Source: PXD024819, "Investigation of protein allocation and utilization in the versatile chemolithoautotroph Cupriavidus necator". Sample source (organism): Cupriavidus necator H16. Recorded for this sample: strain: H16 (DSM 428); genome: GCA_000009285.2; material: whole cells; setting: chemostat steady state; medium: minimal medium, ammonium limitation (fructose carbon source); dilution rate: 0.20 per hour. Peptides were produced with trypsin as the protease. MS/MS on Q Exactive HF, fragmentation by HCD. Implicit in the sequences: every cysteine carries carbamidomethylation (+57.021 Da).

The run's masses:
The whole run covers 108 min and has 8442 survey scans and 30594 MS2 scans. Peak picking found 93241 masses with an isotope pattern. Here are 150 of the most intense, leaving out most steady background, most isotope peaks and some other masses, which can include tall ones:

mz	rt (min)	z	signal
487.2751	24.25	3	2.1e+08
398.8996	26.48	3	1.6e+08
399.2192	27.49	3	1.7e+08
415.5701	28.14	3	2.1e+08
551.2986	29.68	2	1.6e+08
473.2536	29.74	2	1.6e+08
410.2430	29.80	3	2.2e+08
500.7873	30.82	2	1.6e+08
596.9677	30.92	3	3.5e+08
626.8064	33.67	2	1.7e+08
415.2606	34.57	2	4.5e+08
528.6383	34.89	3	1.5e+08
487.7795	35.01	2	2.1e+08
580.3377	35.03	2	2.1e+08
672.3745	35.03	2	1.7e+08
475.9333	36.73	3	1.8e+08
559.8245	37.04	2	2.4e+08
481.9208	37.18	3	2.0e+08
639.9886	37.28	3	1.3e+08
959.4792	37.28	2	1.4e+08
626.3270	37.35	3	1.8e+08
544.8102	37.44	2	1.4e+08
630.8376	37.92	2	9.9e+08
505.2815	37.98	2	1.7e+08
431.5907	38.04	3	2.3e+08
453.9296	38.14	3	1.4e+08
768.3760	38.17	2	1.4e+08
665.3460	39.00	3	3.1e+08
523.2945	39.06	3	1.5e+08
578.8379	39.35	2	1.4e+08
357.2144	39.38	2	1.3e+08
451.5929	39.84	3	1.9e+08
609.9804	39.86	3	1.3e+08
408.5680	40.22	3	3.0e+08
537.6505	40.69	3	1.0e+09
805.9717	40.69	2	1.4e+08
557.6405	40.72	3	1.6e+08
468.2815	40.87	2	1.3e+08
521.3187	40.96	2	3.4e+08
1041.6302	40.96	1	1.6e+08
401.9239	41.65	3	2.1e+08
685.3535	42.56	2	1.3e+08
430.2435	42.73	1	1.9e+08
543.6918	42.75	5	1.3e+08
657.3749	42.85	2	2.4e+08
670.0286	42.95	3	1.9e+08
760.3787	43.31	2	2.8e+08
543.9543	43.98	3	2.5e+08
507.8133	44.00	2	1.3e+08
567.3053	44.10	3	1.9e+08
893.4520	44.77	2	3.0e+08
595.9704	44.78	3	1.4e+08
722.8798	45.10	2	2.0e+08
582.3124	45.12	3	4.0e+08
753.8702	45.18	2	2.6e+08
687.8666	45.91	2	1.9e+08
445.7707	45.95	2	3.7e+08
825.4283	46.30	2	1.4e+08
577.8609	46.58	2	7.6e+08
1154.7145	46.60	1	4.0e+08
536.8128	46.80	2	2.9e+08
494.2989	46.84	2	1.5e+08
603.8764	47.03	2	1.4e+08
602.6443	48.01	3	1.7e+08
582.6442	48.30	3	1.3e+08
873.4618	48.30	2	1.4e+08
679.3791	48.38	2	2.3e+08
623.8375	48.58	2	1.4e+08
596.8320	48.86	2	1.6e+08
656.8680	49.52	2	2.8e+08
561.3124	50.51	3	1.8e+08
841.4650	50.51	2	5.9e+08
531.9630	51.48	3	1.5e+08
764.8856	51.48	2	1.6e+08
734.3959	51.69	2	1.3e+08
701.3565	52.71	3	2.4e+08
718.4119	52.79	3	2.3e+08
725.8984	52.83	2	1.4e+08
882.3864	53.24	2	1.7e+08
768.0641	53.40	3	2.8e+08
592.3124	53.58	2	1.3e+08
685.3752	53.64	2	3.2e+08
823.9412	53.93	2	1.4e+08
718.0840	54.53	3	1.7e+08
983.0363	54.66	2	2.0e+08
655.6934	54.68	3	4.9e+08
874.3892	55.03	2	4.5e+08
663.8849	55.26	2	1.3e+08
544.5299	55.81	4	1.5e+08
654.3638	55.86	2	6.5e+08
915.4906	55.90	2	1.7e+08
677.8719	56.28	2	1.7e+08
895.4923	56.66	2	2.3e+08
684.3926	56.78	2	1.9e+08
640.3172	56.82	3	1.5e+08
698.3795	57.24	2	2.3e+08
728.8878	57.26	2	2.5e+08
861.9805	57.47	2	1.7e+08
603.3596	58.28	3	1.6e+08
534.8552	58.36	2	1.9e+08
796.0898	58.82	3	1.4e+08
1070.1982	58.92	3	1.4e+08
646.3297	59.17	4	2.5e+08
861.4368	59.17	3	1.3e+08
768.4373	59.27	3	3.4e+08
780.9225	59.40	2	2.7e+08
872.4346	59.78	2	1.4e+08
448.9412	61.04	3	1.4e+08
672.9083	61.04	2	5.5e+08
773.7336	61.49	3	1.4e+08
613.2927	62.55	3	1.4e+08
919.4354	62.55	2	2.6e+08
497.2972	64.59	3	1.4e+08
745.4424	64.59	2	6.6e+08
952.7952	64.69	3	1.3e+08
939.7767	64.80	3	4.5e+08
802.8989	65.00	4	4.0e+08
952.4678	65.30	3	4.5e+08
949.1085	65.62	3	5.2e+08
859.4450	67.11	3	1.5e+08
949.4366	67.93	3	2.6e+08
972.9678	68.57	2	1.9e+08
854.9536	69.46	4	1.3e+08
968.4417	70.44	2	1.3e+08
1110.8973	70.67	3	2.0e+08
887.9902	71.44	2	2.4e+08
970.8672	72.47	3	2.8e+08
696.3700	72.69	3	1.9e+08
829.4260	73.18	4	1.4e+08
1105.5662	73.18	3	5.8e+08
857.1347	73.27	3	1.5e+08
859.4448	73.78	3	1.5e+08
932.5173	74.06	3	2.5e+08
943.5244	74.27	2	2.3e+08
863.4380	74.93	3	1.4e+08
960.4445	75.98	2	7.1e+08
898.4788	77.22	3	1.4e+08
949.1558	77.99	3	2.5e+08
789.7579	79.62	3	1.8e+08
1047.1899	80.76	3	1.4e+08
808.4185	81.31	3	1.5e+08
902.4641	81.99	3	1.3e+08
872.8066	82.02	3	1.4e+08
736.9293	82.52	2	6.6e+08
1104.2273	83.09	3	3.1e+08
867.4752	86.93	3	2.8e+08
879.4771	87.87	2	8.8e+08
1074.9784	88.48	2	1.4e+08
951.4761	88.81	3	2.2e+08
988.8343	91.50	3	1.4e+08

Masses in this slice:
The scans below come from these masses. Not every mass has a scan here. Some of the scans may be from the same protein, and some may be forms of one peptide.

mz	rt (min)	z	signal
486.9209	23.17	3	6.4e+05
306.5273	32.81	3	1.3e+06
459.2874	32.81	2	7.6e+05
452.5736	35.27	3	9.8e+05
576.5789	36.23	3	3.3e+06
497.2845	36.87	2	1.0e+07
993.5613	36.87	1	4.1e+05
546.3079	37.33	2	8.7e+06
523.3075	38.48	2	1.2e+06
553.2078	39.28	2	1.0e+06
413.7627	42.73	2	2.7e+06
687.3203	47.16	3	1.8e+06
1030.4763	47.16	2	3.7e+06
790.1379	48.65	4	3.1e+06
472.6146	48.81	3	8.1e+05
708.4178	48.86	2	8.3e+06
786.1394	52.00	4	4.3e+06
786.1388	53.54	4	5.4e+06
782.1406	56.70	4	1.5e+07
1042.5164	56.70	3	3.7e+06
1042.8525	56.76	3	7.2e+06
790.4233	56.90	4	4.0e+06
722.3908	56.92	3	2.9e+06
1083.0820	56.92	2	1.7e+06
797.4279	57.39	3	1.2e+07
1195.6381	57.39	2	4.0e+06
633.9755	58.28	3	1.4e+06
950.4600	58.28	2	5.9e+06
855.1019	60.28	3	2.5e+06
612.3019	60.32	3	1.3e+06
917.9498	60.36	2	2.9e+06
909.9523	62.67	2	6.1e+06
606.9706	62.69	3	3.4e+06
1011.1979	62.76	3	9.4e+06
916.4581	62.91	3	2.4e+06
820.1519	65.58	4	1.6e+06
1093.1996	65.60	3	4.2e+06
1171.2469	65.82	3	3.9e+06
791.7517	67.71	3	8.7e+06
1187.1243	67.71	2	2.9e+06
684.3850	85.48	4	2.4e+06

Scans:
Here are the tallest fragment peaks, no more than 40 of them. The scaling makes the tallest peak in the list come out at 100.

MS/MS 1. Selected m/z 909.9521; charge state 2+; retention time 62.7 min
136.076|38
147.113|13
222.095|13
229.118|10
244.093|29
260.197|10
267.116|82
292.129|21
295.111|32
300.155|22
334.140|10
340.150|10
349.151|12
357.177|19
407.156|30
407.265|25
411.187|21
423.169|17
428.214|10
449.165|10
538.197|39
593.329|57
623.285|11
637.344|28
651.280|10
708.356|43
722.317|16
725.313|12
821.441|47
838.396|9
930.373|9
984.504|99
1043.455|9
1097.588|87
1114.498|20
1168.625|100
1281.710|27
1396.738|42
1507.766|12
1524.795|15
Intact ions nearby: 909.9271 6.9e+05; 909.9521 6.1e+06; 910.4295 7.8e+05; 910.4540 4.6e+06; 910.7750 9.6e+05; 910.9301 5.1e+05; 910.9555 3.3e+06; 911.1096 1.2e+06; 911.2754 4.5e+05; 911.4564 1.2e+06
Labelled peaks: 136.08 immonium Y, 147.11 y1, 229.12 internal DL, 244.09 internal QD, 260.20 y2, 267.12 a2, 292.13 internal YQ, 295.11 b2, 300.16 internal DLA, 334.14 internal GEF, 357.18 internal QDL, 407.16 internal YQD, 407.27 y3, 423.17 b3, 428.21 internal QDLA, 449.17 internal DGEF, 538.20 b4, 593.33 y5, 623.29 a5, 651.28 b5, 708.36 y6, 722.32 b6, 821.44 y7, 984.50 y8, 1097.59 y9, 1168.63 y10, 1281.71 y11, 1396.74 y12, 1507.77 y13-NH3, 1524.80 y13
Leading candidate: MYQDLALYIDGEFIK
Match probability: 99%

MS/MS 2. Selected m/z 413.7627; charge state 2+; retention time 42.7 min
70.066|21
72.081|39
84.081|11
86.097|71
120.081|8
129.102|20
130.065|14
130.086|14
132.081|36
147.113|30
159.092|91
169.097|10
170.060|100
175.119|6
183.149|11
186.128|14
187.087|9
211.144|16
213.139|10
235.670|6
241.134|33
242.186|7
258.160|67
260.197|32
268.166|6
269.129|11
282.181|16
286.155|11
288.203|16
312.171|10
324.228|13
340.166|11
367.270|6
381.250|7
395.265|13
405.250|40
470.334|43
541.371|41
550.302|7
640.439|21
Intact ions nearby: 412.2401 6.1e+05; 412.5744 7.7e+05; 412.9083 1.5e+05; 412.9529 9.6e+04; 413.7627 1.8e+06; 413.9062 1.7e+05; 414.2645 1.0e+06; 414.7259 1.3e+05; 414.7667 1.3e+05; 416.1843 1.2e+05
Labelled peaks: 70.07 immonium P, 72.08 immonium V, 84.08 immonium K-NH3, 86.10 immonium L/I, 129.10 y1-H2O, 130.09 y1-NH3, 147.11 y1, 159.09 immonium W, 169.10 internal AP, 183.15 internal PI-CO, 211.14 internal PI, 235.67 y4++, 242.19 y2-H2O, 258.16 a2, 260.20 y2, 268.17 internal VAP, 282.18 internal API, 286.16 b2, 324.23 internal PIL, 381.25 internal VAPI, 395.27 internal APIL, 405.25 parent-NH3++, 470.33 y4, 541.37 y5, 640.44 y6
Leading candidate: WVAPILK
Match probability: 99%

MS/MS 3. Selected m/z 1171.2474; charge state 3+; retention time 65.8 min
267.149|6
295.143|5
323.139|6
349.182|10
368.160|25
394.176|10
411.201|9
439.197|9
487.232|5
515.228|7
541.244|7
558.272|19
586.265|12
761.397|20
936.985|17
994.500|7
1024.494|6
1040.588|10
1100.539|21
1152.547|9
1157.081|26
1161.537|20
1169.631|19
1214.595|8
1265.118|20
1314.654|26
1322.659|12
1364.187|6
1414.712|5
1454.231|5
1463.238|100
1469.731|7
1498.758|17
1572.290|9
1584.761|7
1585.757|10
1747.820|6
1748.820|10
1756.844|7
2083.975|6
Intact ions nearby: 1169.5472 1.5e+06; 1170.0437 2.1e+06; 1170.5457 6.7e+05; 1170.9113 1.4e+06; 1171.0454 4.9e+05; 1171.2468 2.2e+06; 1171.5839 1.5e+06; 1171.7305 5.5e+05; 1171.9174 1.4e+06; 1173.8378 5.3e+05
Labelled peaks: 267.15 internal FF-CO, 295.14 internal FF, 368.16 b3, 487.23 a4, 515.23 b4, 558.27 a5, 586.27 b5, 936.99 y17++, 994.50 y18++, 1040.59 y10, 1100.54 y20++, 1157.08 y21++, 1169.63 y11, 1214.60 y22++, 1265.12 y23++, 1314.65 y24++, 1364.19 y25++, 1414.71 y26++, 1454.23 y27-H2O++, 1463.24 y27++, 1498.76 y28++, 1572.29 y29++
Leading candidate: GYFFAPTVVTDLPDDSRLMTDEPFGPVAPVTR at M+1
Match probability: 90%

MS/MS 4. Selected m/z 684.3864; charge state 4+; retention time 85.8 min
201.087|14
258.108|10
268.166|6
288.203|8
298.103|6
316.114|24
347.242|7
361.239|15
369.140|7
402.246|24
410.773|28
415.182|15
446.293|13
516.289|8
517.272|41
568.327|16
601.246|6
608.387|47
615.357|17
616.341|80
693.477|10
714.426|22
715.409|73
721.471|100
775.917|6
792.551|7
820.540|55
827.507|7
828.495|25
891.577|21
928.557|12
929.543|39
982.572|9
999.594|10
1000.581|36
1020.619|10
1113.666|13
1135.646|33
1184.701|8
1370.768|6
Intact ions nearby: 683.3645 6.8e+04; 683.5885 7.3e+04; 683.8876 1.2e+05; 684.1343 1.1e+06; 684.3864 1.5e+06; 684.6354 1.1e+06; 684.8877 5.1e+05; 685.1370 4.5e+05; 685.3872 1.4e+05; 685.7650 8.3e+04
Labelled peaks: none made
Leading candidate: not identified

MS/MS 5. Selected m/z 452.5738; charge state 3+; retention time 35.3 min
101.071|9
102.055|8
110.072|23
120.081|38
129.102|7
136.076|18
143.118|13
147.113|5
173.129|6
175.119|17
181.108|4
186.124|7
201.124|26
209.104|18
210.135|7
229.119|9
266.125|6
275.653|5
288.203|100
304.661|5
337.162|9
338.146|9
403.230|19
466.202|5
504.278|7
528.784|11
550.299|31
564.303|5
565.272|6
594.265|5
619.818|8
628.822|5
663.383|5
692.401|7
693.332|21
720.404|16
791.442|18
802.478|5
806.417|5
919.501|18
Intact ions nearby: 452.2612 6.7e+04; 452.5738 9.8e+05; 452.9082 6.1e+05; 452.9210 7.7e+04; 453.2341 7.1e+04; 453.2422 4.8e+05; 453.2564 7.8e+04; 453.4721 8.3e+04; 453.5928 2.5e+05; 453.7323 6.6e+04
Labelled peaks: none made
Leading candidate: no confident match

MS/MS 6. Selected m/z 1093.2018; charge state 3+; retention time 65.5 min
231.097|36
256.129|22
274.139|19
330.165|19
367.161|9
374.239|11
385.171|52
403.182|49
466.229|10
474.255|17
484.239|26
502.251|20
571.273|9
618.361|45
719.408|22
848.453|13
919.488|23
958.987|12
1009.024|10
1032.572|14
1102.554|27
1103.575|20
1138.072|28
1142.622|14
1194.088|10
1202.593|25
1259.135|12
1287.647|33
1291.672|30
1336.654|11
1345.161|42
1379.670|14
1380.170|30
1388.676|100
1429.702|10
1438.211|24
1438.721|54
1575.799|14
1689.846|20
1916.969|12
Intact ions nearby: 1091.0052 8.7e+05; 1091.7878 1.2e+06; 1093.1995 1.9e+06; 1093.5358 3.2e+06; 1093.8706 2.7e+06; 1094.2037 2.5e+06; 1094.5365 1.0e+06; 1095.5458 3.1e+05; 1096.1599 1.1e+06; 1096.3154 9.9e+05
Labelled peaks: 231.10 internal TE, 256.13 b3-H2O, 274.14 b3, 330.17 internal TEV, 374.24 y4, 385.17 b4-H2O, 403.18 b4, 474.26 a5, 484.24 b5-H2O, 502.25 b5, 571.27 b6-H2O, 618.36 y6, 719.41 y7, 848.45 y8, 919.49 y9, 958.99 y18++, 1032.57 y10, 1102.55 y21++, 1138.07 y22++, 1194.09 y23-NH3++, 1202.59 y23++, 1259.14 y24++, 1287.65 y25++, 1291.67 y13, 1336.65 y26-NH3++, 1345.16 y26++, 1379.67 y27-H2O++, 1380.17 y27-NH3++, 1388.68 y27++, 1429.70 y28-NH3++, 1438.21 y28++, 1438.72 y28++ M+1, 1575.80 y15, 1689.85 y16, 1916.97 y18
Leading candidate: TATEVSN[Deamidated]GLEAGMVNINHFGMALAETPFGGIK
Match probability: 99%

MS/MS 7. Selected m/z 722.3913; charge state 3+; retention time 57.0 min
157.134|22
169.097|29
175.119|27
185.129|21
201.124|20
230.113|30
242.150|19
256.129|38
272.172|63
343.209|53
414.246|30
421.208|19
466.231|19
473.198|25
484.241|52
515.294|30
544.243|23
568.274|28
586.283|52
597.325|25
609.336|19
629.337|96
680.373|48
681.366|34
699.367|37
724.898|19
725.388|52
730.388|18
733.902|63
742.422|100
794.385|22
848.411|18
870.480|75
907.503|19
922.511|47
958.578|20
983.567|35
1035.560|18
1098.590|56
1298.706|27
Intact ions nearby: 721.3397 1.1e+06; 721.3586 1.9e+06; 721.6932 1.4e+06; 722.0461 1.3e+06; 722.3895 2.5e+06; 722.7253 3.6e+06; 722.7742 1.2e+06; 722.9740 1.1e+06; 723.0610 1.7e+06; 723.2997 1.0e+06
Labelled peaks: 157.13 internal AL-CO, 169.10 internal PA, 175.12 y1, 185.13 internal AL, 201.12 internal SL, 230.11 internal TQ, 242.15 internal LQ, 256.13 internal PAS, 272.17 y2, 343.21 y3, 414.25 y4, 473.20 b5, 484.24 internal PASLD, 515.29 y5, 568.27 b6-H2O, 586.28 b6, 597.33 internal PASLDL, 629.34 y6, 699.37 b7, 724.90 y14-H2O++, 725.39 y7-NH3, 733.90 y14++, 742.42 y7, 870.48 y8, 983.57 y9, 1098.59 y10, 1298.71 y12
Leading candidate: GDTQALIPASLDLQLNTAAPR
Match probability: 99%

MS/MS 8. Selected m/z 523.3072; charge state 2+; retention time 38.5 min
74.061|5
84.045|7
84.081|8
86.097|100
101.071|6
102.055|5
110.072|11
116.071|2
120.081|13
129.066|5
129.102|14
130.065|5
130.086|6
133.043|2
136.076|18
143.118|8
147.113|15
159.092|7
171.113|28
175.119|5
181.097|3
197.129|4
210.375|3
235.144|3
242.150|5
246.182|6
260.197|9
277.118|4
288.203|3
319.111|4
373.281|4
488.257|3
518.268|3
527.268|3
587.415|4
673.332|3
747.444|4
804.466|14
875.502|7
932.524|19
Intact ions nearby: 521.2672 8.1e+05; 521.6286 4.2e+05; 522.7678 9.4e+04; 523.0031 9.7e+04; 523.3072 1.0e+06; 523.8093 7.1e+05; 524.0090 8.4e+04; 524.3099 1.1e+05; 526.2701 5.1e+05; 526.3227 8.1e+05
Labelled peaks: 74.06 immonium T, 84.08 immonium K-NH3, 86.10 immonium L/I, 101.07 internal GA-CO, 129.07 internal GA, 129.10 y1-H2O, 130.09 y1-NH3, 133.04 immonium C(cam), 143.12 a2, 147.11 y1, 171.11 b2, 242.15 b3, 260.20 y2, 373.28 y3, 488.26 internal CTLI, 587.42 y5, 673.33 b7, 747.44 y6, 804.47 y7, 875.50 y8, 932.52 y9
Leading candidate: LGAGCTLILK
Match probability: 99%

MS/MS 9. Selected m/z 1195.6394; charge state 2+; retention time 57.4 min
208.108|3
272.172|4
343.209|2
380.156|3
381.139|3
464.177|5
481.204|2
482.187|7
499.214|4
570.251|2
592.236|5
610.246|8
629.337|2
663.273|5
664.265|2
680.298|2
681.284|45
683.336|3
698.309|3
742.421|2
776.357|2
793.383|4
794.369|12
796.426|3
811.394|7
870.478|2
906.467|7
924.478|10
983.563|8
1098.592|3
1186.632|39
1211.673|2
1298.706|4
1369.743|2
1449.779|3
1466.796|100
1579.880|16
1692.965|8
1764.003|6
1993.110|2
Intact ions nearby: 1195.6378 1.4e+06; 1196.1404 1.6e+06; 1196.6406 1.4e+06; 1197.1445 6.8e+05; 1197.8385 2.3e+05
Relative to scan 7, this peptide measures about 225.11 Da heavier. Recurring here: scan 7's y2, y3, y6, y7, y8, y9, y10 and y12. Shifted by that mass: that scan's b5 to 698.31 (b7 here), b6 to 811.39 (b8 here), b7 to 924.48 (b9 here).
Labelled peaks: 208.11 b2-H2O, 272.17 y2, 343.21 y3, 380.16 b4-H2O, 381.14 b4-NH3, 481.20 b5-H2O, 482.19 b5-NH3, 499.21 b5, 570.25 internal PGDTQA, 610.25 b6-NH3, 629.34 y6, 680.30 b7-H2O, 681.28 b7-NH3, 698.31 b7, 742.42 y7, 793.38 b8-H2O, 794.37 b8-NH3, 811.39 b8, 870.48 y8, 906.47 b9-H2O, 924.48 b9, 983.56 y9, 1098.59 y10, 1186.63 parent-H2O++, 1211.67 y11, 1298.71 y12, 1369.74 y13, 1449.78 y14-NH3, 1466.80 y14, 1579.88 y15, 1692.97 y16, 1764.00 y17, 1993.11 y19
Leading candidate: QPGDTQALIPASLDLQLNTAAPR
Match probability: 99%

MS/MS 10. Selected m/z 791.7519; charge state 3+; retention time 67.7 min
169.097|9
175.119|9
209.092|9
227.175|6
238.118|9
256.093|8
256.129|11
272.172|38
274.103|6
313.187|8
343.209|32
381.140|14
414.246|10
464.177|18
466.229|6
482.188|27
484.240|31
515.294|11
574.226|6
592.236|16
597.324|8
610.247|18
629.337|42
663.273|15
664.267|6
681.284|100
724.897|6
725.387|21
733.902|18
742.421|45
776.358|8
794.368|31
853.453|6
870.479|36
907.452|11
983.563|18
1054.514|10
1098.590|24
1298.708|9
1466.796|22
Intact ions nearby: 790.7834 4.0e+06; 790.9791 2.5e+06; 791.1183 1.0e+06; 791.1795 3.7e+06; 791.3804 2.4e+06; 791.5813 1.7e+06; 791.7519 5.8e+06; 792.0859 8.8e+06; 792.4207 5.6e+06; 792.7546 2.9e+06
Relative to scan 9, the neutral mass is about 17.03 Da lighter. Shared peaks include scan 9's y3, y6, y7, y8, y9, y10, y12 and y14. Moved by the same mass: scan 9's b5 to 482.19, b7 to 681.28, b8 to 794.37, b9 to 907.45.
Labelled peaks: 169.10 internal PA, 175.12 y1, 209.09 b2, 227.18 internal LI, 238.12 a3, 256.09 internal GDT-H2O, 256.13 internal PAS, 272.17 y2, 274.10 internal GDT, 313.19 internal QAL, 343.21 y3, 381.14 b4, 414.25 y4, 464.18 b5-H2O, 482.19 b5, 484.24 internal PASLD, 515.29 y5, 592.24 b6-H2O, 597.32 internal PASLDL, 610.25 b6, 629.34 y6, 663.27 b7-H2O, 681.28 b7, 724.90 y14-H2O++, 725.39 y7-NH3, 733.90 y14++, 742.42 y7, 776.36 b8-H2O, 794.37 b8, 853.45 y8-NH3, 870.48 y8, 907.45 b9, 983.56 y9, 1098.59 y10, 1298.71 y12, 1466.80 y14
Leading candidate: [Gln->pyro-Glu]-QPGDTQALIPASLDLQLNTAAPR
Match probability: 99%

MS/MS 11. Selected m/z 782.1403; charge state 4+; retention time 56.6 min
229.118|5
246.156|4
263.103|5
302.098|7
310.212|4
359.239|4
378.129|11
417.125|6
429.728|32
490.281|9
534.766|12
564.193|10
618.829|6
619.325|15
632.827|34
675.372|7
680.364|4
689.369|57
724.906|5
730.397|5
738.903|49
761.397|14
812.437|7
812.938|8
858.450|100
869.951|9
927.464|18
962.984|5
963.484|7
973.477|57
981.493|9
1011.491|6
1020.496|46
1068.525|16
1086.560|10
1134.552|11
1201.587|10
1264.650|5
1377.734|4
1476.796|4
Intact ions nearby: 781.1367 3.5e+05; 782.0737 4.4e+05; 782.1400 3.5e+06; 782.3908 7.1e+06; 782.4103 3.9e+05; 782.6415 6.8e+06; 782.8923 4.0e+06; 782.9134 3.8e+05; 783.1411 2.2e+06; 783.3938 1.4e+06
Labelled peaks: 229.12 internal DI, 246.16 y2, 263.10 internal FD, 302.10 internal DDA, 310.21 internal PVL, 359.24 y3, 378.13 internal FDD, 417.13 internal DDAD, 429.73 y8++, 490.28 y4, 534.77 b10++, 619.33 y5, 632.83 b12++, 680.36 b13-H2O++, 689.37 b13++, 730.40 b6, 738.90 b14++, 761.40 y7, 812.44 b15++, 812.94 b15++ M+1, 858.45 y8, 869.95 b16++, 927.46 b17++, 962.98 b18++, 963.48 b9-H2O, 973.48 y9, 981.49 b9, 1011.49 b19-H2O++, 1020.50 b19++, 1068.53 b10, 1086.56 y10, 1134.55 b21++, 1201.59 y11, 1264.65 b12, 1377.73 b13, 1476.80 b14
Leading candidate: RVTMELGGHSPVLVFDDADIDPAAEMLAR
Match probability: 99%

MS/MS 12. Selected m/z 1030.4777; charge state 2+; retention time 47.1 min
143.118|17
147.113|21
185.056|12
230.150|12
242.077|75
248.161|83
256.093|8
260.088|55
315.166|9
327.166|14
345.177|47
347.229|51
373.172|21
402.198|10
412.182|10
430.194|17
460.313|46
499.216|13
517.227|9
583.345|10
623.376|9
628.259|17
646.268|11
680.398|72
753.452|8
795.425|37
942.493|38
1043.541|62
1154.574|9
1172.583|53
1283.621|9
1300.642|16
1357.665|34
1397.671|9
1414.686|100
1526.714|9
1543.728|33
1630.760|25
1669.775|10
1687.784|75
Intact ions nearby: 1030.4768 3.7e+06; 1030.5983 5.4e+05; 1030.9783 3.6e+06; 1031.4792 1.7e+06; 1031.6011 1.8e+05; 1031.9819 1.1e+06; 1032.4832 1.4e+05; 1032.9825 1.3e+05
Labelled peaks: 147.11 y1, 185.06 b2-H2O, 230.15 y2-H2O, 242.08 b3-H2O, 248.16 y2, 260.09 b3, 315.17 internal SGIG, 345.18 a4, 347.23 y3, 373.17 b4, 402.20 a5, 412.18 b5-H2O, 430.19 b5, 460.31 y4, 499.22 b6-H2O, 517.23 b6, 623.38 y5, 628.26 b7-H2O, 646.27 b7, 680.40 y6, 795.43 y7, 942.49 y8, 1043.54 y9, 1154.57 y10-H2O, 1172.58 y10, 1283.62 y11-NH3, 1300.64 y11, 1357.67 y12, 1397.67 y13-NH3, 1414.69 y13, 1526.71 y14-NH3, 1543.73 y14, 1630.76 y15, 1669.78 y16-H2O, 1687.78 y16
Leading candidate: DSGIGSEGGQETFDGYLVTK
Match probability: 99%

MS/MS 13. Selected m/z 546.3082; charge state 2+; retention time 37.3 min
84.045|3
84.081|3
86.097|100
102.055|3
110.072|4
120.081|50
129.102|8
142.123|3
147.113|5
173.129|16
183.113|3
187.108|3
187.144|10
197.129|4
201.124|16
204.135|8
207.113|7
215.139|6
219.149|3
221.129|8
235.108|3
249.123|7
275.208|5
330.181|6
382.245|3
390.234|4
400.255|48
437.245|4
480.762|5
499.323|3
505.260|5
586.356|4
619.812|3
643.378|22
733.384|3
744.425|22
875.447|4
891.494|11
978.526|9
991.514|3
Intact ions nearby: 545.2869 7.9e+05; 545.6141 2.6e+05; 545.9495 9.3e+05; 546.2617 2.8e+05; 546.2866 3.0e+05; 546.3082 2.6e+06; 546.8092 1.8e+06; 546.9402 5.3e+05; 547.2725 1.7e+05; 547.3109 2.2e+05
Labelled peaks: 84.08 immonium K-NH3, 86.10 immonium L/I, 120.08 immonium F, 129.10 y1-H2O, 147.11 y1, 173.13 a2, 183.11 b2-H2O, 187.11 y2-NH3, 197.13 internal VP, 201.12 b2, 204.14 y2, 207.11 internal SF-CO, 221.13 internal FT-CO, 235.11 internal SF, 249.12 internal FT, 330.18 b3-H2O, 382.25 y4-H2O, 400.26 y4, 437.25 y9-H2O++, 480.76 y10-H2O++, 499.32 y5, 586.36 y6, 643.38 y7, 744.43 y8, 891.49 y9, 978.53 y10
Leading candidate: ISFTGSVPVGK
Match probability: 99%

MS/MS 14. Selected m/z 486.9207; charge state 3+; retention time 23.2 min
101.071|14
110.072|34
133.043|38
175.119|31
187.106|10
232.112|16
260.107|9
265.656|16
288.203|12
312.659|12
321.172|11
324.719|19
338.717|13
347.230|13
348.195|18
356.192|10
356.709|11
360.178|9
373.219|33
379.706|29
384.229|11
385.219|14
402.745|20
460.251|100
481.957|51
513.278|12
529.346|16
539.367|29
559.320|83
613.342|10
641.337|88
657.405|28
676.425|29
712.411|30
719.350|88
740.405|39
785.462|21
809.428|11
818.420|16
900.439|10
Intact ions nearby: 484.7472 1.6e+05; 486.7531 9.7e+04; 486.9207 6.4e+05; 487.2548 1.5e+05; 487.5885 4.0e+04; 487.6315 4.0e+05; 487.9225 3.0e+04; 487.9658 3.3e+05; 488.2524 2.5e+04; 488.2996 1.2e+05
Labelled peaks: 101.07 immonium Q, 133.04 immonium C(cam), 175.12 y1, 187.11 internal VS, 232.11 internal VC-CO, 260.11 internal VC, 312.66 b6-NH3++, 321.17 b6++, 356.19 y3-NH3, 360.18 y6++, 373.22 y3, 385.22 b3, 460.25 y4, 513.28 b5, 559.32 y5, 613.34 a6, 641.34 b6, 712.41 a7, 719.35 y6, 740.41 b7, 818.42 y7, 900.44 b8
Leading candidate: LRN[Deamidated]AGQVCVSPTR
Match probability: 95%

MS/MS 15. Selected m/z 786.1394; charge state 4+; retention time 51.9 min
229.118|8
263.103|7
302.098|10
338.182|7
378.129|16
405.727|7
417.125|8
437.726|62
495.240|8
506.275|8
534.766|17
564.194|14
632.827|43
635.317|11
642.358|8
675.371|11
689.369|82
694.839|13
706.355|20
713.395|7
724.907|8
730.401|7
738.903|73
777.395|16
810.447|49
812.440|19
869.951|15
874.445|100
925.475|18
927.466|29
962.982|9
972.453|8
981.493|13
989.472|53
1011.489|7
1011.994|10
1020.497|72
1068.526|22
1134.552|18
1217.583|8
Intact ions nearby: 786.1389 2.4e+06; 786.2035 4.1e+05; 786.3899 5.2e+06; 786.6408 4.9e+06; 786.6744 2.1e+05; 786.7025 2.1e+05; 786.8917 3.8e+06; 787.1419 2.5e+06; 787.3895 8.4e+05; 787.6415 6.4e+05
Against scan 11, this peptide measures about 16.00 Da heavier. Shared peaks include that scan's b13++, b14++, b15++, b16++, b17++, b18++, b19++ and b21++. Shifted by that mass, divided by the ion's charge: that scan's y4 to 506.28, y5 to 635.32, y7 to 777.40, y8 to 874.45, y8++ to 437.73.
Labelled peaks: 229.12 internal DI, 263.10 internal FD, 302.10 internal DDA, 378.13 internal FDD, 405.73 y8-CH4SO++, 417.13 internal DDAD, 437.73 y8++, 495.24 y9++, 506.28 y4, 534.77 b10++, 632.83 b12++, 635.32 y5, 642.36 y6-CH4SO, 689.37 b13++, 706.36 y6, 713.40 y7-CH4SO, 738.90 b14++, 777.40 y7, 810.45 y8-CH4SO, 812.44 b15++, 869.95 b16++, 874.45 y8, 925.48 y9-CH4SO, 927.47 b17++, 962.98 b18++, 972.45 y9-NH3, 981.49 b9, 989.47 y9, 1011.49 b19-H2O++, 1011.99 b19-H2O++ M+1, 1020.50 b19++, 1068.53 b10, 1134.55 b21++, 1217.58 y11
Leading candidate: RVTMELGGHSPVLVFDDADIDPAAEM[Oxidation]LAR
Match probability: 99%

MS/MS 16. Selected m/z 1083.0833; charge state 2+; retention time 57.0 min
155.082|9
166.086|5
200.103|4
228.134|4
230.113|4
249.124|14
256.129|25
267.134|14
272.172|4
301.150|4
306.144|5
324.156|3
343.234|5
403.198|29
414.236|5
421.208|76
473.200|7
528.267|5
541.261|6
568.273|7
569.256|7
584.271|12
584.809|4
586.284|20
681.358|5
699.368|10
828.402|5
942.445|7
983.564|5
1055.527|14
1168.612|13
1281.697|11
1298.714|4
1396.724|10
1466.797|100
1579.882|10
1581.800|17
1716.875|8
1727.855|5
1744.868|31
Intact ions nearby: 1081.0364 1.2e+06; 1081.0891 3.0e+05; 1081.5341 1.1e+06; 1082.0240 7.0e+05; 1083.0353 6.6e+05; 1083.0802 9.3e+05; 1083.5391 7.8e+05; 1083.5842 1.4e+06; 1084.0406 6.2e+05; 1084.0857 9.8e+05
The same neutral mass as scan 7, in a different charge state and at about the same time. The peaks in common include that scan's b5, b6, b7, y2, y9 and y12.
Labelled peaks: 256.13 internal PAS, 272.17 y2, 301.15 internal TQA, 414.24 internal TQAL, 473.20 b5, 568.27 b6-H2O, 569.26 b6-NH3, 586.28 b6, 681.36 b7-H2O, 699.37 b7, 983.56 y9, 1298.71 y12, 1466.80 y14, 1579.88 y15
Leading candidate: GDTQALIPASLDLQLNTAAPR
Match probability: 90%

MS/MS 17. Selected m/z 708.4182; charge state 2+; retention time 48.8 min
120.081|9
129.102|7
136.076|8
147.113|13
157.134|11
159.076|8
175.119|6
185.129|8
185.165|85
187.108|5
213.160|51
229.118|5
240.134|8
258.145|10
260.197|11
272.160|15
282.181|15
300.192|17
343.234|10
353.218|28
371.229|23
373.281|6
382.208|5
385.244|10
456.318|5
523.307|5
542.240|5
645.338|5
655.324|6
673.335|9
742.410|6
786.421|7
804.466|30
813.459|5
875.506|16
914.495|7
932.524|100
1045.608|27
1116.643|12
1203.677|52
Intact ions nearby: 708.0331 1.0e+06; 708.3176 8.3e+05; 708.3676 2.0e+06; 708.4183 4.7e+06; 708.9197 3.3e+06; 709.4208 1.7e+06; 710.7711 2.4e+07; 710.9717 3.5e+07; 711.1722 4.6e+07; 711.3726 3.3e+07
Compared with scan 8, the neutral mass is about 370.22 Da heavier. Recurring here: that scan's y1, y2, y3, y7, y8 and y9.
Labelled peaks: 129.10 y1-H2O, 147.11 y1, 157.13 internal AL-CO, 159.08 internal SA, 185.13 internal AL, 185.17 a2, 187.11 internal VS, 213.16 b2, 240.13 internal VSA-H2O, 258.15 internal VSA, 260.20 y2, 272.16 internal SAL, 282.18 b3-H2O, 300.19 b3, 343.23 a4, 353.22 b4-H2O, 371.23 b4, 373.28 y3, 523.31 y10++, 804.47 y7, 875.51 y8, 932.52 y9, 1045.61 y10, 1116.64 y11, 1203.68 y12
Leading candidate: IVSALGAGCTLILK
Match probability: 99%

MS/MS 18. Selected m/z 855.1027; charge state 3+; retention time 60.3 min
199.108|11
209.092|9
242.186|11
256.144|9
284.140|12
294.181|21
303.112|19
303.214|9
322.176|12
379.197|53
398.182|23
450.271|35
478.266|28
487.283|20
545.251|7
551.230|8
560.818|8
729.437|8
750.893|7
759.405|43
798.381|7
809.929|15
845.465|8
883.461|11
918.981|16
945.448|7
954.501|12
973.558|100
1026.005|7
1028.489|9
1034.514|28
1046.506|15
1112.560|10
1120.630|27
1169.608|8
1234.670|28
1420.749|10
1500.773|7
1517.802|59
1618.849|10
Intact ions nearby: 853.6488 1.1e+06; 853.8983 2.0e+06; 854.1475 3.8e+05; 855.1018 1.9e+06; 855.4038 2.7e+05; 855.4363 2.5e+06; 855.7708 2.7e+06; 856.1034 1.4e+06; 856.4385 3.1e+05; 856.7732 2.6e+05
Labelled peaks: 199.11 a2, 209.09 b2-H2O, 256.14 internal PW-CO, 284.14 internal PW, 303.11 internal CAA, 303.21 y2, 322.18 b3-H2O, 379.20 b4-H2O, 398.18 internal PWN, 478.27 b5-H2O, 487.28 y8++, 545.25 internal PWNF, 560.82 y9++, 729.44 y6, 750.89 y12-NH3++, 759.41 y12++, 798.38 b8, 809.93 y13++, 883.46 y14++, 918.98 y15++, 945.45 b9, 954.50 y16++, 973.56 y8, 1026.01 y17-NH3++, 1028.49 b10-H2O, 1034.51 y17++, 1046.51 b10, 1112.56 y19++, 1120.63 y9, 1234.67 y10, 1420.75 y11, 1500.77 y12-NH3, 1517.80 y12, 1618.85 y13
Leading candidate: EPIGVCAAFTPWNFPFNQAIRK
Match probability: 99%

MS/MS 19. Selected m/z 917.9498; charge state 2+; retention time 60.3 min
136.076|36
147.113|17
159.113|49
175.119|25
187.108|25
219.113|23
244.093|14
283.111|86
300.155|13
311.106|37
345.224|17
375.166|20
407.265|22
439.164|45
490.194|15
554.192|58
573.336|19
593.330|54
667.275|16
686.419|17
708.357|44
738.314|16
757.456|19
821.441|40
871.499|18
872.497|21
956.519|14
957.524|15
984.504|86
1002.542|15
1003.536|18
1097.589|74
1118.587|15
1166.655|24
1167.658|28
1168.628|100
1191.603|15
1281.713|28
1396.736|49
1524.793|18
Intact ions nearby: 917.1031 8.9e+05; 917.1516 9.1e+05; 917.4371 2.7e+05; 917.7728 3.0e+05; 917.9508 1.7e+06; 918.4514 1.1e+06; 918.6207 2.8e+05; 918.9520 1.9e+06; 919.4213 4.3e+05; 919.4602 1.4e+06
Against scan 1, this peptide measures about 16.00 Da heavier. Shared peaks include that scan's y6, y7, y8, y9, y10, y11, y12 and y13. Moved by the same mass: scan 1's b2 to 311.11, b3 to 439.16, b4 to 554.19, b5 to 667.28, b6 to 738.31.
Labelled peaks: 136.08 immonium Y, 147.11 y1, 244.09 internal QD, 283.11 a2, 300.16 internal DLA, 311.11 b2, 375.17 b3-CH4SO, 407.27 y3, 439.16 b3, 490.19 b4-CH4SO, 554.19 b4, 593.33 y5, 667.28 b5, 708.36 y6, 738.31 b6, 821.44 y7, 984.50 y8, 1097.59 y9, 1168.63 y10, 1281.71 y11, 1396.74 y12, 1524.79 y13
Leading candidate: M[Oxidation]YQDLALYIDGEFIK
Match probability: 99%

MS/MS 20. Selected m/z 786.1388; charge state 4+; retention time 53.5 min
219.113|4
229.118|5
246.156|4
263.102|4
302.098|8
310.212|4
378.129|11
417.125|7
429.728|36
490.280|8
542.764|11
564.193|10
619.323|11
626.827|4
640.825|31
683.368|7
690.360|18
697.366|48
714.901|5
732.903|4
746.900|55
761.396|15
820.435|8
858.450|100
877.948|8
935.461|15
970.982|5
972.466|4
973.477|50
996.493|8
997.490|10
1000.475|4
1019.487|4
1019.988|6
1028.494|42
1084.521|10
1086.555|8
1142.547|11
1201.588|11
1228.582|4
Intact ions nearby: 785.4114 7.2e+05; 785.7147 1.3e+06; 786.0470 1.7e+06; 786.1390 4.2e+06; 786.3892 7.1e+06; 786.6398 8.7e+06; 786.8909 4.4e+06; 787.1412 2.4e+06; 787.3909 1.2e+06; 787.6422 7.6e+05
Relative to scan 11, this peptide measures about 15.99 Da heavier. Recurring here: that scan's y4, y5, y7, y8, y8++, y9, y10 and y11. Moved by the same mass, divided by the ion's charge: that scan's b9 to 997.49, b10 to 1084.52, b10++ to 542.76, b12++ to 640.83, b13++ to 697.37.
Labelled peaks: 229.12 internal DI, 246.16 y2, 263.10 internal FD, 302.10 internal DDA, 310.21 internal PVL, 378.13 internal FDD, 417.13 internal DDAD, 429.73 y8++, 490.28 y4, 542.76 b10++, 619.32 y5, 640.83 b12++, 690.36 y6, 697.37 b13++, 746.90 b14++, 761.40 y7, 820.44 b15++, 858.45 y8, 877.95 b16++, 935.46 b17++, 970.98 b18++, 972.47 y18-NH3++, 973.48 y9, 997.49 b9, 1019.49 b19-H2O++, 1019.99 b19-NH3++, 1028.49 b19++, 1084.52 b10, 1086.56 y10, 1142.55 b21++, 1201.59 y11
Leading candidate: RVTM[Oxidation]ELGGHSPVLVFDDADIDPAAEMLAR
Match probability: 99%

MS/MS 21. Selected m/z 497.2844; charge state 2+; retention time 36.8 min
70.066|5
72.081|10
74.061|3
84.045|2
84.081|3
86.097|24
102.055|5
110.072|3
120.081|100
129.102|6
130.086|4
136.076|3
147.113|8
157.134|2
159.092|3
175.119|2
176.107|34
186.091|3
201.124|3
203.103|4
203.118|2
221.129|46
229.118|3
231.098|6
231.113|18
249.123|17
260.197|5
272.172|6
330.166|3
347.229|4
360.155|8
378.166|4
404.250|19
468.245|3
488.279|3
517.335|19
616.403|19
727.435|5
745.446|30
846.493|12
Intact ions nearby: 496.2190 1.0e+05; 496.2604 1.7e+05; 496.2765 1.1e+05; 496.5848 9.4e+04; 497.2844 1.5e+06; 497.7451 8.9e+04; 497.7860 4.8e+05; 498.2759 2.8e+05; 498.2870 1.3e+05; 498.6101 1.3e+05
Labelled peaks: 72.08 immonium V, 74.06 immonium T, 84.05 immonium E-H2O, 84.08 immonium K-NH3, 86.10 immonium L/I, 102.06 immonium E, 120.08 immonium F, 129.10 y1-H2O, 130.09 y1-NH3, 147.11 y1, 201.12 internal SI, 203.10 internal TE-CO, 221.13 a2, 229.12 internal EV, 231.10 internal TE, 231.11 b2-H2O, 249.12 b2, 260.20 y2, 330.17 internal TEV, 347.23 y3, 360.16 b3-H2O, 378.17 b3, 404.25 y4, 488.28 parent-H2O++, 517.34 y5, 616.40 y6, 727.44 y7-H2O, 745.45 y7, 846.49 y8
Leading candidate: FTEVIGSIK
Match probability: 99%

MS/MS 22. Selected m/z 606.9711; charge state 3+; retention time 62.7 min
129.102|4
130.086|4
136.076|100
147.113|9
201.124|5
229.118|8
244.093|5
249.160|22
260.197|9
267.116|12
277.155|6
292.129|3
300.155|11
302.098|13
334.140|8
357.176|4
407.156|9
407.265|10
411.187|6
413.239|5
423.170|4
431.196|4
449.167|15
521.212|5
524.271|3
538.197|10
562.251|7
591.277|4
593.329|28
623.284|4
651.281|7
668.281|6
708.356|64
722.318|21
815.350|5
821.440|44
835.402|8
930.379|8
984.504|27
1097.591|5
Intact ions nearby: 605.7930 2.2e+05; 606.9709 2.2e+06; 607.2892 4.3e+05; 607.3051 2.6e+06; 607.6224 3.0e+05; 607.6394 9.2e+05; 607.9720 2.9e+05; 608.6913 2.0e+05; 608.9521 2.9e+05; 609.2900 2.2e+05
Same neutral mass as scan 1, at another charge and at about the same time. Shared peaks include that scan's y1, y2, y3, y5, y6, y7, y8 and y9.
Labelled peaks: 129.10 y1-H2O, 130.09 y1-NH3, 136.08 immonium Y, 147.11 y1, 201.12 internal DL-CO, 229.12 internal DL, 244.09 internal QD, 249.16 internal LY-CO, 260.20 y2, 267.12 a2, 277.16 internal LY, 292.13 internal YQ, 300.16 internal DLA, 302.10 internal DGE, 334.14 internal GEF, 357.18 internal QDL, 407.16 internal YQD, 407.27 y3, 413.24 internal DLAL, 423.17 b3, 449.17 internal DGEF, 538.20 b4, 593.33 y5, 623.28 a5, 651.28 b5, 708.36 y6, 722.32 b6, 821.44 y7, 835.40 b7, 984.50 y8, 1097.59 y9
Leading candidate: MYQDLALYIDGEFIK
Match probability: 99%

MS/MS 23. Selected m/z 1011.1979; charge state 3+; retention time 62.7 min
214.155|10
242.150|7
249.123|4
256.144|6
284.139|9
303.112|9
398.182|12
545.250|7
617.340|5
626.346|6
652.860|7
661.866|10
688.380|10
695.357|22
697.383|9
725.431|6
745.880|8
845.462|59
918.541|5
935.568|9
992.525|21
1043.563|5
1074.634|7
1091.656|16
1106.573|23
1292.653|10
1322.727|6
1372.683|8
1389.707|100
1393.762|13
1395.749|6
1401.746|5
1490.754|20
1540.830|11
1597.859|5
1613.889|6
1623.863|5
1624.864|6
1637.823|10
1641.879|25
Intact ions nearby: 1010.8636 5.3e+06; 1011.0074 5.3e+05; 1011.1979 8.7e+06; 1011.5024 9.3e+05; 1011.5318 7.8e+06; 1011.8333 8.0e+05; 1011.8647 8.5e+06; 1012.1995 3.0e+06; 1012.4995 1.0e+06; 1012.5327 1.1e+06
Labelled peaks: 214.16 a2, 242.15 b2, 249.12 internal FT, 256.14 internal PW-CO, 284.14 internal PW, 303.11 internal CAA, 398.18 internal PWN, 545.25 internal PWNF, 617.34 b11-H2O++, 626.35 b11++, 652.86 b12-H2O++, 661.87 b12++, 688.38 b13-H2O++, 695.36 y11++, 697.38 b13++, 725.43 b6, 745.88 y12++, 845.46 y7, 918.54 b8-NH3, 935.57 b8, 992.53 y8, 1074.63 b10-NH3, 1091.66 b10, 1106.57 y9, 1292.65 y10, 1322.73 b12, 1372.68 y11-NH3, 1389.71 y11, 1393.76 b13, 1490.75 y12, 1540.83 b14, 1613.89 a15, 1623.86 b15-H2O, 1624.86 b15-NH3, 1637.82 y13, 1641.88 b15
Leading candidate: QIVVREPIGVCAAFTPWNFPFNQAIR at M+1
Match probability: 99%

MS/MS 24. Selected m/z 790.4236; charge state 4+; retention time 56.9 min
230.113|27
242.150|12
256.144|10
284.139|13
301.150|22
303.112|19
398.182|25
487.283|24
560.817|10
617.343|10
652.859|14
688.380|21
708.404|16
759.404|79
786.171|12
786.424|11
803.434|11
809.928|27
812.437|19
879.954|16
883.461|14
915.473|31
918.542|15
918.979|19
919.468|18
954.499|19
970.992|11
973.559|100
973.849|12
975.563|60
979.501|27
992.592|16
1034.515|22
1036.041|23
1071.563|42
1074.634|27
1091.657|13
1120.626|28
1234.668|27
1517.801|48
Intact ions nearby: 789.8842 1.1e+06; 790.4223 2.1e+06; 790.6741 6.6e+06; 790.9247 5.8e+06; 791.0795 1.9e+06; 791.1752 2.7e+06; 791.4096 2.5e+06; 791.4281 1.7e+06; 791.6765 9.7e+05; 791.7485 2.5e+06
Compared with scan 18, this peptide measures about 595.38 Da heavier. Recurring here: that scan's y10, y12, y12++, y13++, y14++, y15++, y16++ and y17++.
Labelled peaks: 242.15 b2, 256.14 internal PW-CO, 284.14 internal PW, 303.11 internal CAA, 398.18 internal PWN, 487.28 y8++, 560.82 y9++, 617.34 b11-H2O++, 652.86 b12-H2O++, 688.38 b13-H2O++, 708.40 b6-NH3, 759.40 y12++, 786.17 parent-NH3++++, 786.42 parent-NH3++++ M+1, 809.93 y13++, 812.44 b15-H2O++, 883.46 y14++, 918.54 b8-NH3, 918.98 y15++, 954.50 y16++, 973.56 y8, 975.56 b9-NH3, 992.59 b9, 1034.52 y17++, 1074.63 b10-NH3, 1091.66 b10, 1120.63 y9, 1234.67 y10, 1517.80 y12
Leading candidate: QIVVREPIGVCAAFTPWNFPFNQAIRK
Match probability: 90%

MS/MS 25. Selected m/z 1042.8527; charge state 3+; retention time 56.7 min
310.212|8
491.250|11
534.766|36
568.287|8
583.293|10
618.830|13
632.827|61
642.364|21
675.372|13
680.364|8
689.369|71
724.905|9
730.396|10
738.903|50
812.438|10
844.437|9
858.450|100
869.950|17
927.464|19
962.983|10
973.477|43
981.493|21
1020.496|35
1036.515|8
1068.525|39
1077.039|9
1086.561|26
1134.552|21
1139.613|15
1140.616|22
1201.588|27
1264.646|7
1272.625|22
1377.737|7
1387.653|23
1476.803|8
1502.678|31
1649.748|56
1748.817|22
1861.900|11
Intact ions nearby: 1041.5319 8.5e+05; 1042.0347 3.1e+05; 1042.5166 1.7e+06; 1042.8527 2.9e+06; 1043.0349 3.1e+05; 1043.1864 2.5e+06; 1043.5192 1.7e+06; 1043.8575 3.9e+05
Labelled peaks: 310.21 internal PVL, 491.25 b9++, 534.77 b10++, 583.29 b11++, 632.83 b12++, 680.36 b13-H2O++, 689.37 b13++, 730.40 b6, 738.90 b14++, 812.44 b15++, 844.44 b8, 858.45 y8, 869.95 b16++, 927.46 b17++, 962.98 b18++, 973.48 y9, 981.49 b9, 1020.50 b19++, 1036.52 parent-H2O+++, 1068.53 b10, 1077.04 b20++, 1086.56 y10, 1134.55 b21++, 1201.59 y11, 1264.65 b12, 1272.63 y12, 1377.74 b13, 1387.65 y13, 1476.80 b14, 1502.68 y14, 1649.75 y15, 1748.82 y16, 1861.90 y17
Leading candidate: RVTMELGGHSPVLVFDDADIDPAAEMLAR at M+1
Match probability: 99%

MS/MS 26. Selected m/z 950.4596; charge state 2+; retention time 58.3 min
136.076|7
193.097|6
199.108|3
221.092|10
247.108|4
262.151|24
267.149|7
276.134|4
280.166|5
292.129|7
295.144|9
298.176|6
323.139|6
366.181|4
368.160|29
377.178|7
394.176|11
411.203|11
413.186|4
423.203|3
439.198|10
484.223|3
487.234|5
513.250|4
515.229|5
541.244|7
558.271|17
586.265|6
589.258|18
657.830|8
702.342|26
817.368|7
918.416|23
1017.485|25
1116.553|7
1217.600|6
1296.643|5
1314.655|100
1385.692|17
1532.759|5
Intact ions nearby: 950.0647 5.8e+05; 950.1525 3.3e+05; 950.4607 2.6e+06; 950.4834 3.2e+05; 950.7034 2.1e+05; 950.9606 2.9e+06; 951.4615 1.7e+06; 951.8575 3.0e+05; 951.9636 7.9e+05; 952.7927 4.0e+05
Labelled peaks: 136.08 immonium Y, 193.10 a2, 199.11 internal PT, 221.09 b2, 262.15 y2, 267.15 internal FF-CO, 280.17 internal PTV-H2O, 295.14 internal FF, 298.18 internal PTV, 366.18 internal FFA, 368.16 b3, 377.18 y3, 487.23 a4, 515.23 b4, 558.27 a5, 586.27 b5, 589.26 y5, 657.83 y12++, 702.34 y6, 817.37 y7, 918.42 y8, 1017.49 y9, 1116.55 y10, 1217.60 y11, 1296.64 y12-H2O, 1314.66 y12, 1385.69 y13, 1532.76 y14
Leading candidate: GYFFAPTVVTDLPDDSR
Match probability: 99%

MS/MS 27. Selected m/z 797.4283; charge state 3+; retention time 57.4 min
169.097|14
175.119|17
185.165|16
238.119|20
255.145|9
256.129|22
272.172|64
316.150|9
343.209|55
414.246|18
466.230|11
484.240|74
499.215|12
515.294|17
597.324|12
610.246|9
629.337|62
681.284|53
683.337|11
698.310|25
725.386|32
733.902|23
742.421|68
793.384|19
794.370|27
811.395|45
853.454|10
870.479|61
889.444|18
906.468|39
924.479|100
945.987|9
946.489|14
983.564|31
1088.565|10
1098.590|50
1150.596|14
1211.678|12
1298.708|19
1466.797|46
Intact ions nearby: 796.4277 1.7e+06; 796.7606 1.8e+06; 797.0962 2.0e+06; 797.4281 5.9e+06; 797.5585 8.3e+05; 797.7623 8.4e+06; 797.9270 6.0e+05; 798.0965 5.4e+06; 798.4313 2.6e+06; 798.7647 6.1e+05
The same neutral mass as scan 9, in a different charge state and at about the same time. The peaks in common include that scan's y6, y7, y8, y9, y10, y11, y12 and y14.
Labelled peaks: 169.10 internal PA, 175.12 y1, 238.12 internal PAS-H2O, 255.15 a3, 256.13 internal PAS, 272.17 y2, 316.15 internal SLD, 343.21 y3, 414.25 y4, 484.24 internal PASLD, 499.22 b5, 515.29 y5, 597.32 internal PASLDL, 610.25 b6-NH3, 629.34 y6, 681.28 b7-NH3, 698.31 b7, 733.90 y14++, 742.42 y7, 793.38 b8-H2O, 794.37 b8-NH3, 811.40 b8, 853.45 y8-NH3, 870.48 y8, 906.47 b9-H2O, 924.48 b9, 983.56 y9, 1098.59 y10, 1211.68 y11, 1298.71 y12, 1466.80 y14
Leading candidate: QPGDTQALIPASLDLQLNTAAPR
Match probability: 99%

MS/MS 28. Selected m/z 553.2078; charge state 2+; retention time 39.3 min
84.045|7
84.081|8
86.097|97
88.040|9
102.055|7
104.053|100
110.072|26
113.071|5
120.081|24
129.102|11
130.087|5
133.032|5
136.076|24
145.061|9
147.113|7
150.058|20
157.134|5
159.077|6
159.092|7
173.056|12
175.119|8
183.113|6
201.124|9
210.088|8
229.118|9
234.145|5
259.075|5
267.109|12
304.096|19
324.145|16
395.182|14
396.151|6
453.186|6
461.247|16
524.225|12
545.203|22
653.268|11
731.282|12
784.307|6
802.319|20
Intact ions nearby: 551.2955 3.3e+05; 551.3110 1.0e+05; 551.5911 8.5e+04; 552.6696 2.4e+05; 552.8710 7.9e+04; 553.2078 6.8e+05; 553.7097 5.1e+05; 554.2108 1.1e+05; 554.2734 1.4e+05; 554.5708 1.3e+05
Labelled peaks: 84.05 immonium E-H2O, 88.04 a1, 102.06 immonium E, 104.05 immonium M, 110.07 immonium H, 145.06 a2, 150.06 y1, 159.09 immonium W, 173.06 b2, 267.11 internal HE, 304.10 b3, 324.15 internal WH, 395.18 internal AWH, 396.15 internal HEE, 453.19 internal WHE, 524.23 internal AWHE, 545.20 y4, 731.28 y5, 784.31 y6-H2O, 802.32 y6
Leading candidate: DGMAWHEEM
Match probability: 99%

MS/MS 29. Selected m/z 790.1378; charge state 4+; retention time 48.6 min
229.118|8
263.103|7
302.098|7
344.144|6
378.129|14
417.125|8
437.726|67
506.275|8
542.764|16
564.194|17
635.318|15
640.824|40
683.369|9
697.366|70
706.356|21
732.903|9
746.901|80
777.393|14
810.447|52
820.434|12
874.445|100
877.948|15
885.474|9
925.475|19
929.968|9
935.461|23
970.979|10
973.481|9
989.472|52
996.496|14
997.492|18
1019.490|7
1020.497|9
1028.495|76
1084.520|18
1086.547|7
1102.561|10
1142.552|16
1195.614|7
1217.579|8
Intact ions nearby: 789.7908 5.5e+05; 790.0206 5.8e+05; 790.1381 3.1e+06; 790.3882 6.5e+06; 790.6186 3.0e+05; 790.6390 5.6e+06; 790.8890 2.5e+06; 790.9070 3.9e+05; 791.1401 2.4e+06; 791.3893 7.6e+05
Relative to scan 15, this peptide measures about 15.99 Da heavier. The peaks in common include that scan's y4, y5, y6, y7, y8, y8++, y9 and y11. Shifted by that mass, divided by the ion's charge: scan 15's b9 to 997.49, b10 to 1084.52, b10++ to 542.76, b12++ to 640.82, b13++ to 697.37.
Labelled peaks: 229.12 internal DI, 263.10 internal FD, 302.10 internal DDA, 344.14 internal DID, 378.13 internal FDD, 417.13 internal DDAD, 437.73 y8++, 506.28 y4, 542.76 b10++, 635.32 y5, 640.82 b12++, 697.37 b13++, 706.36 y6, 746.90 b14++, 777.39 y7, 810.45 y8-CH4SO, 820.43 b15++, 874.45 y8, 877.95 b16++, 925.48 y9-CH4SO, 935.46 b17++, 970.98 b18++, 989.47 y9, 997.49 b9, 1019.49 b19-H2O++, 1028.50 b19++, 1084.52 b10, 1102.56 y10, 1142.55 b21++, 1217.58 y11
Leading candidate: RVTM[Oxidation]ELGGHSPVLVFDDADIDPAAEM[Oxidation]LAR
Match probability: 99%

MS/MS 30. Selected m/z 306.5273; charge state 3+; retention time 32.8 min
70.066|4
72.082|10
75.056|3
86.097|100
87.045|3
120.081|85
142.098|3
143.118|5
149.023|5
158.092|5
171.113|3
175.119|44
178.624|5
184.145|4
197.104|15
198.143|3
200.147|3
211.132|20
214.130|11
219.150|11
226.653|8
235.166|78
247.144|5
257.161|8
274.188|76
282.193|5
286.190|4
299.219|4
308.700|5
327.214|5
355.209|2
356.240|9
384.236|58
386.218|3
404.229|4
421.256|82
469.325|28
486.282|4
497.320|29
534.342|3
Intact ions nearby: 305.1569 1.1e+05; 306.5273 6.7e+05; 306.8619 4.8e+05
Labelled peaks: 72.08 immonium V, 86.10 immonium L/I, 120.08 immonium F, 143.12 internal LG-CO, 158.09 y1-NH3, 171.11 internal LG, 175.12 y1, 197.10 b2-NH3, 211.13 y3++, 214.13 b2, 219.15 internal FV-CO, 247.14 internal FV, 257.16 y2-NH3, 274.19 y2, 299.22 a3, 327.21 b3, 356.24 a4, 384.24 b4, 404.23 y3-NH3, 421.26 y3, 469.33 a5, 497.32 b5, 534.34 y4
Leading candidate: GRLGLFVR
Match probability: 99%

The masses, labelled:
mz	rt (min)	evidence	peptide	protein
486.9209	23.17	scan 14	LRN[Deamidated]AGQVCVSPTR	gabD4
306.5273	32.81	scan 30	GRLGLFVR	zwf2
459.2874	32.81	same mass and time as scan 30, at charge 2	GRLGLFVR	zwf2
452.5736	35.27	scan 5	unknown	-
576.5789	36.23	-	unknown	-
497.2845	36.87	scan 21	FTEVIGSIK	gabD4
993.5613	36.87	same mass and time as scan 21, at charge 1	FTEVIGSIK	gabD4
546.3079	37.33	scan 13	ISFTGSVPVGK	gabD4
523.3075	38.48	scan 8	LGAGCTLILK	gabD4
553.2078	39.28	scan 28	DGMAWHEEM	zwf2
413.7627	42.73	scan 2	WVAPILK	zwf2
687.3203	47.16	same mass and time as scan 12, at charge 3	DSGIGSEGGQETFDGYLVTK	gabD4
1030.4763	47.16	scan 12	DSGIGSEGGQETFDGYLVTK	gabD4
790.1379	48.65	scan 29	RVTM[Oxidation]ELGGHSPVLVFDDADIDPAAEM[Oxidation]LAR	gabD4
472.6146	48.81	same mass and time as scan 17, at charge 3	IVSALGAGCTLILK	gabD4
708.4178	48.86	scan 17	IVSALGAGCTLILK	gabD4
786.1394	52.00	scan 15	RVTMELGGHSPVLVFDDADIDPAAEM[Oxidation]LAR	gabD4
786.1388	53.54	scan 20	RVTM[Oxidation]ELGGHSPVLVFDDADIDPAAEMLAR	gabD4
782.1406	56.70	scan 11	RVTMELGGHSPVLVFDDADIDPAAEMLAR	gabD4
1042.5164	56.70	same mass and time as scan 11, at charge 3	RVTMELGGHSPVLVFDDADIDPAAEMLAR	gabD4
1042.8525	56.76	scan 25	RVTMELGGHSPVLVFDDADIDPAAEMLAR at M+1	gabD4
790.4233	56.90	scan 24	QIVVREPIGVCAAFTPWNFPFNQAIRK	gabD4
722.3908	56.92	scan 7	GDTQALIPASLDLQLNTAAPR	zwf2
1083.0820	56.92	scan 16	GDTQALIPASLDLQLNTAAPR	zwf2
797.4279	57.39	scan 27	QPGDTQALIPASLDLQLNTAAPR	zwf2
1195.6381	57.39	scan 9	QPGDTQALIPASLDLQLNTAAPR	zwf2
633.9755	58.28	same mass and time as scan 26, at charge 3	GYFFAPTVVTDLPDDSR	gabD4
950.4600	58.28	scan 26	GYFFAPTVVTDLPDDSR	gabD4
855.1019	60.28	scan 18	EPIGVCAAFTPWNFPFNQAIRK	gabD4
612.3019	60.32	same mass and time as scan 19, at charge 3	M[Oxidation]YQDLALYIDGEFIK	gabD4
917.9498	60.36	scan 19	M[Oxidation]YQDLALYIDGEFIK	gabD4
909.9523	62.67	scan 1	MYQDLALYIDGEFIK	gabD4
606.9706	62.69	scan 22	MYQDLALYIDGEFIK	gabD4
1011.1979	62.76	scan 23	QIVVREPIGVCAAFTPWNFPFNQAIR at M+1	gabD4
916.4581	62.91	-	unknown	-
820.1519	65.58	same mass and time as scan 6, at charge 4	TATEVSN[Deamidated]GLEAGMVNINHFGMALAETPFGGIK	gabD4
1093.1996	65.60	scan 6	TATEVSN[Deamidated]GLEAGMVNINHFGMALAETPFGGIK	gabD4
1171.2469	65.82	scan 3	GYFFAPTVVTDLPDDSRLMTDEPFGPVAPVTR at M+1	gabD4
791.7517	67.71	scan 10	[Gln->pyro-Glu]-QPGDTQALIPASLDLQLNTAAPR	zwf2
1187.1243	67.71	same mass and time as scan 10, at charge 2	[Gln->pyro-Glu]-QPGDTQALIPASLDLQLNTAAPR	zwf2
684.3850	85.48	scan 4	unknown	-

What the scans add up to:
- Scans 1, 3, 6, 8, 11, 12, 13, 14, 15, 17, 18, 19, 20, 21, 22, 23, 24, 25, 26 and 29: 14 peptides of NAD-dependent succinate-semialdehyde dehydrogenase (gabD4, Q0JZI5). These scans cover residues 1-15, 134-174, 223-233, 245-273, 276-288, 303-311, 359-390 and 419-470 of its 475 residues.
- Scans 2, 7, 9, 10, 16, 27, 28 and 30: 5 peptides of Glucose-6-phosphate 1-dehydrogenase (zwf2, Q0K136). These scans cover residues 399-421, 438-445, 455-461 and 490-498 of its 498 residues.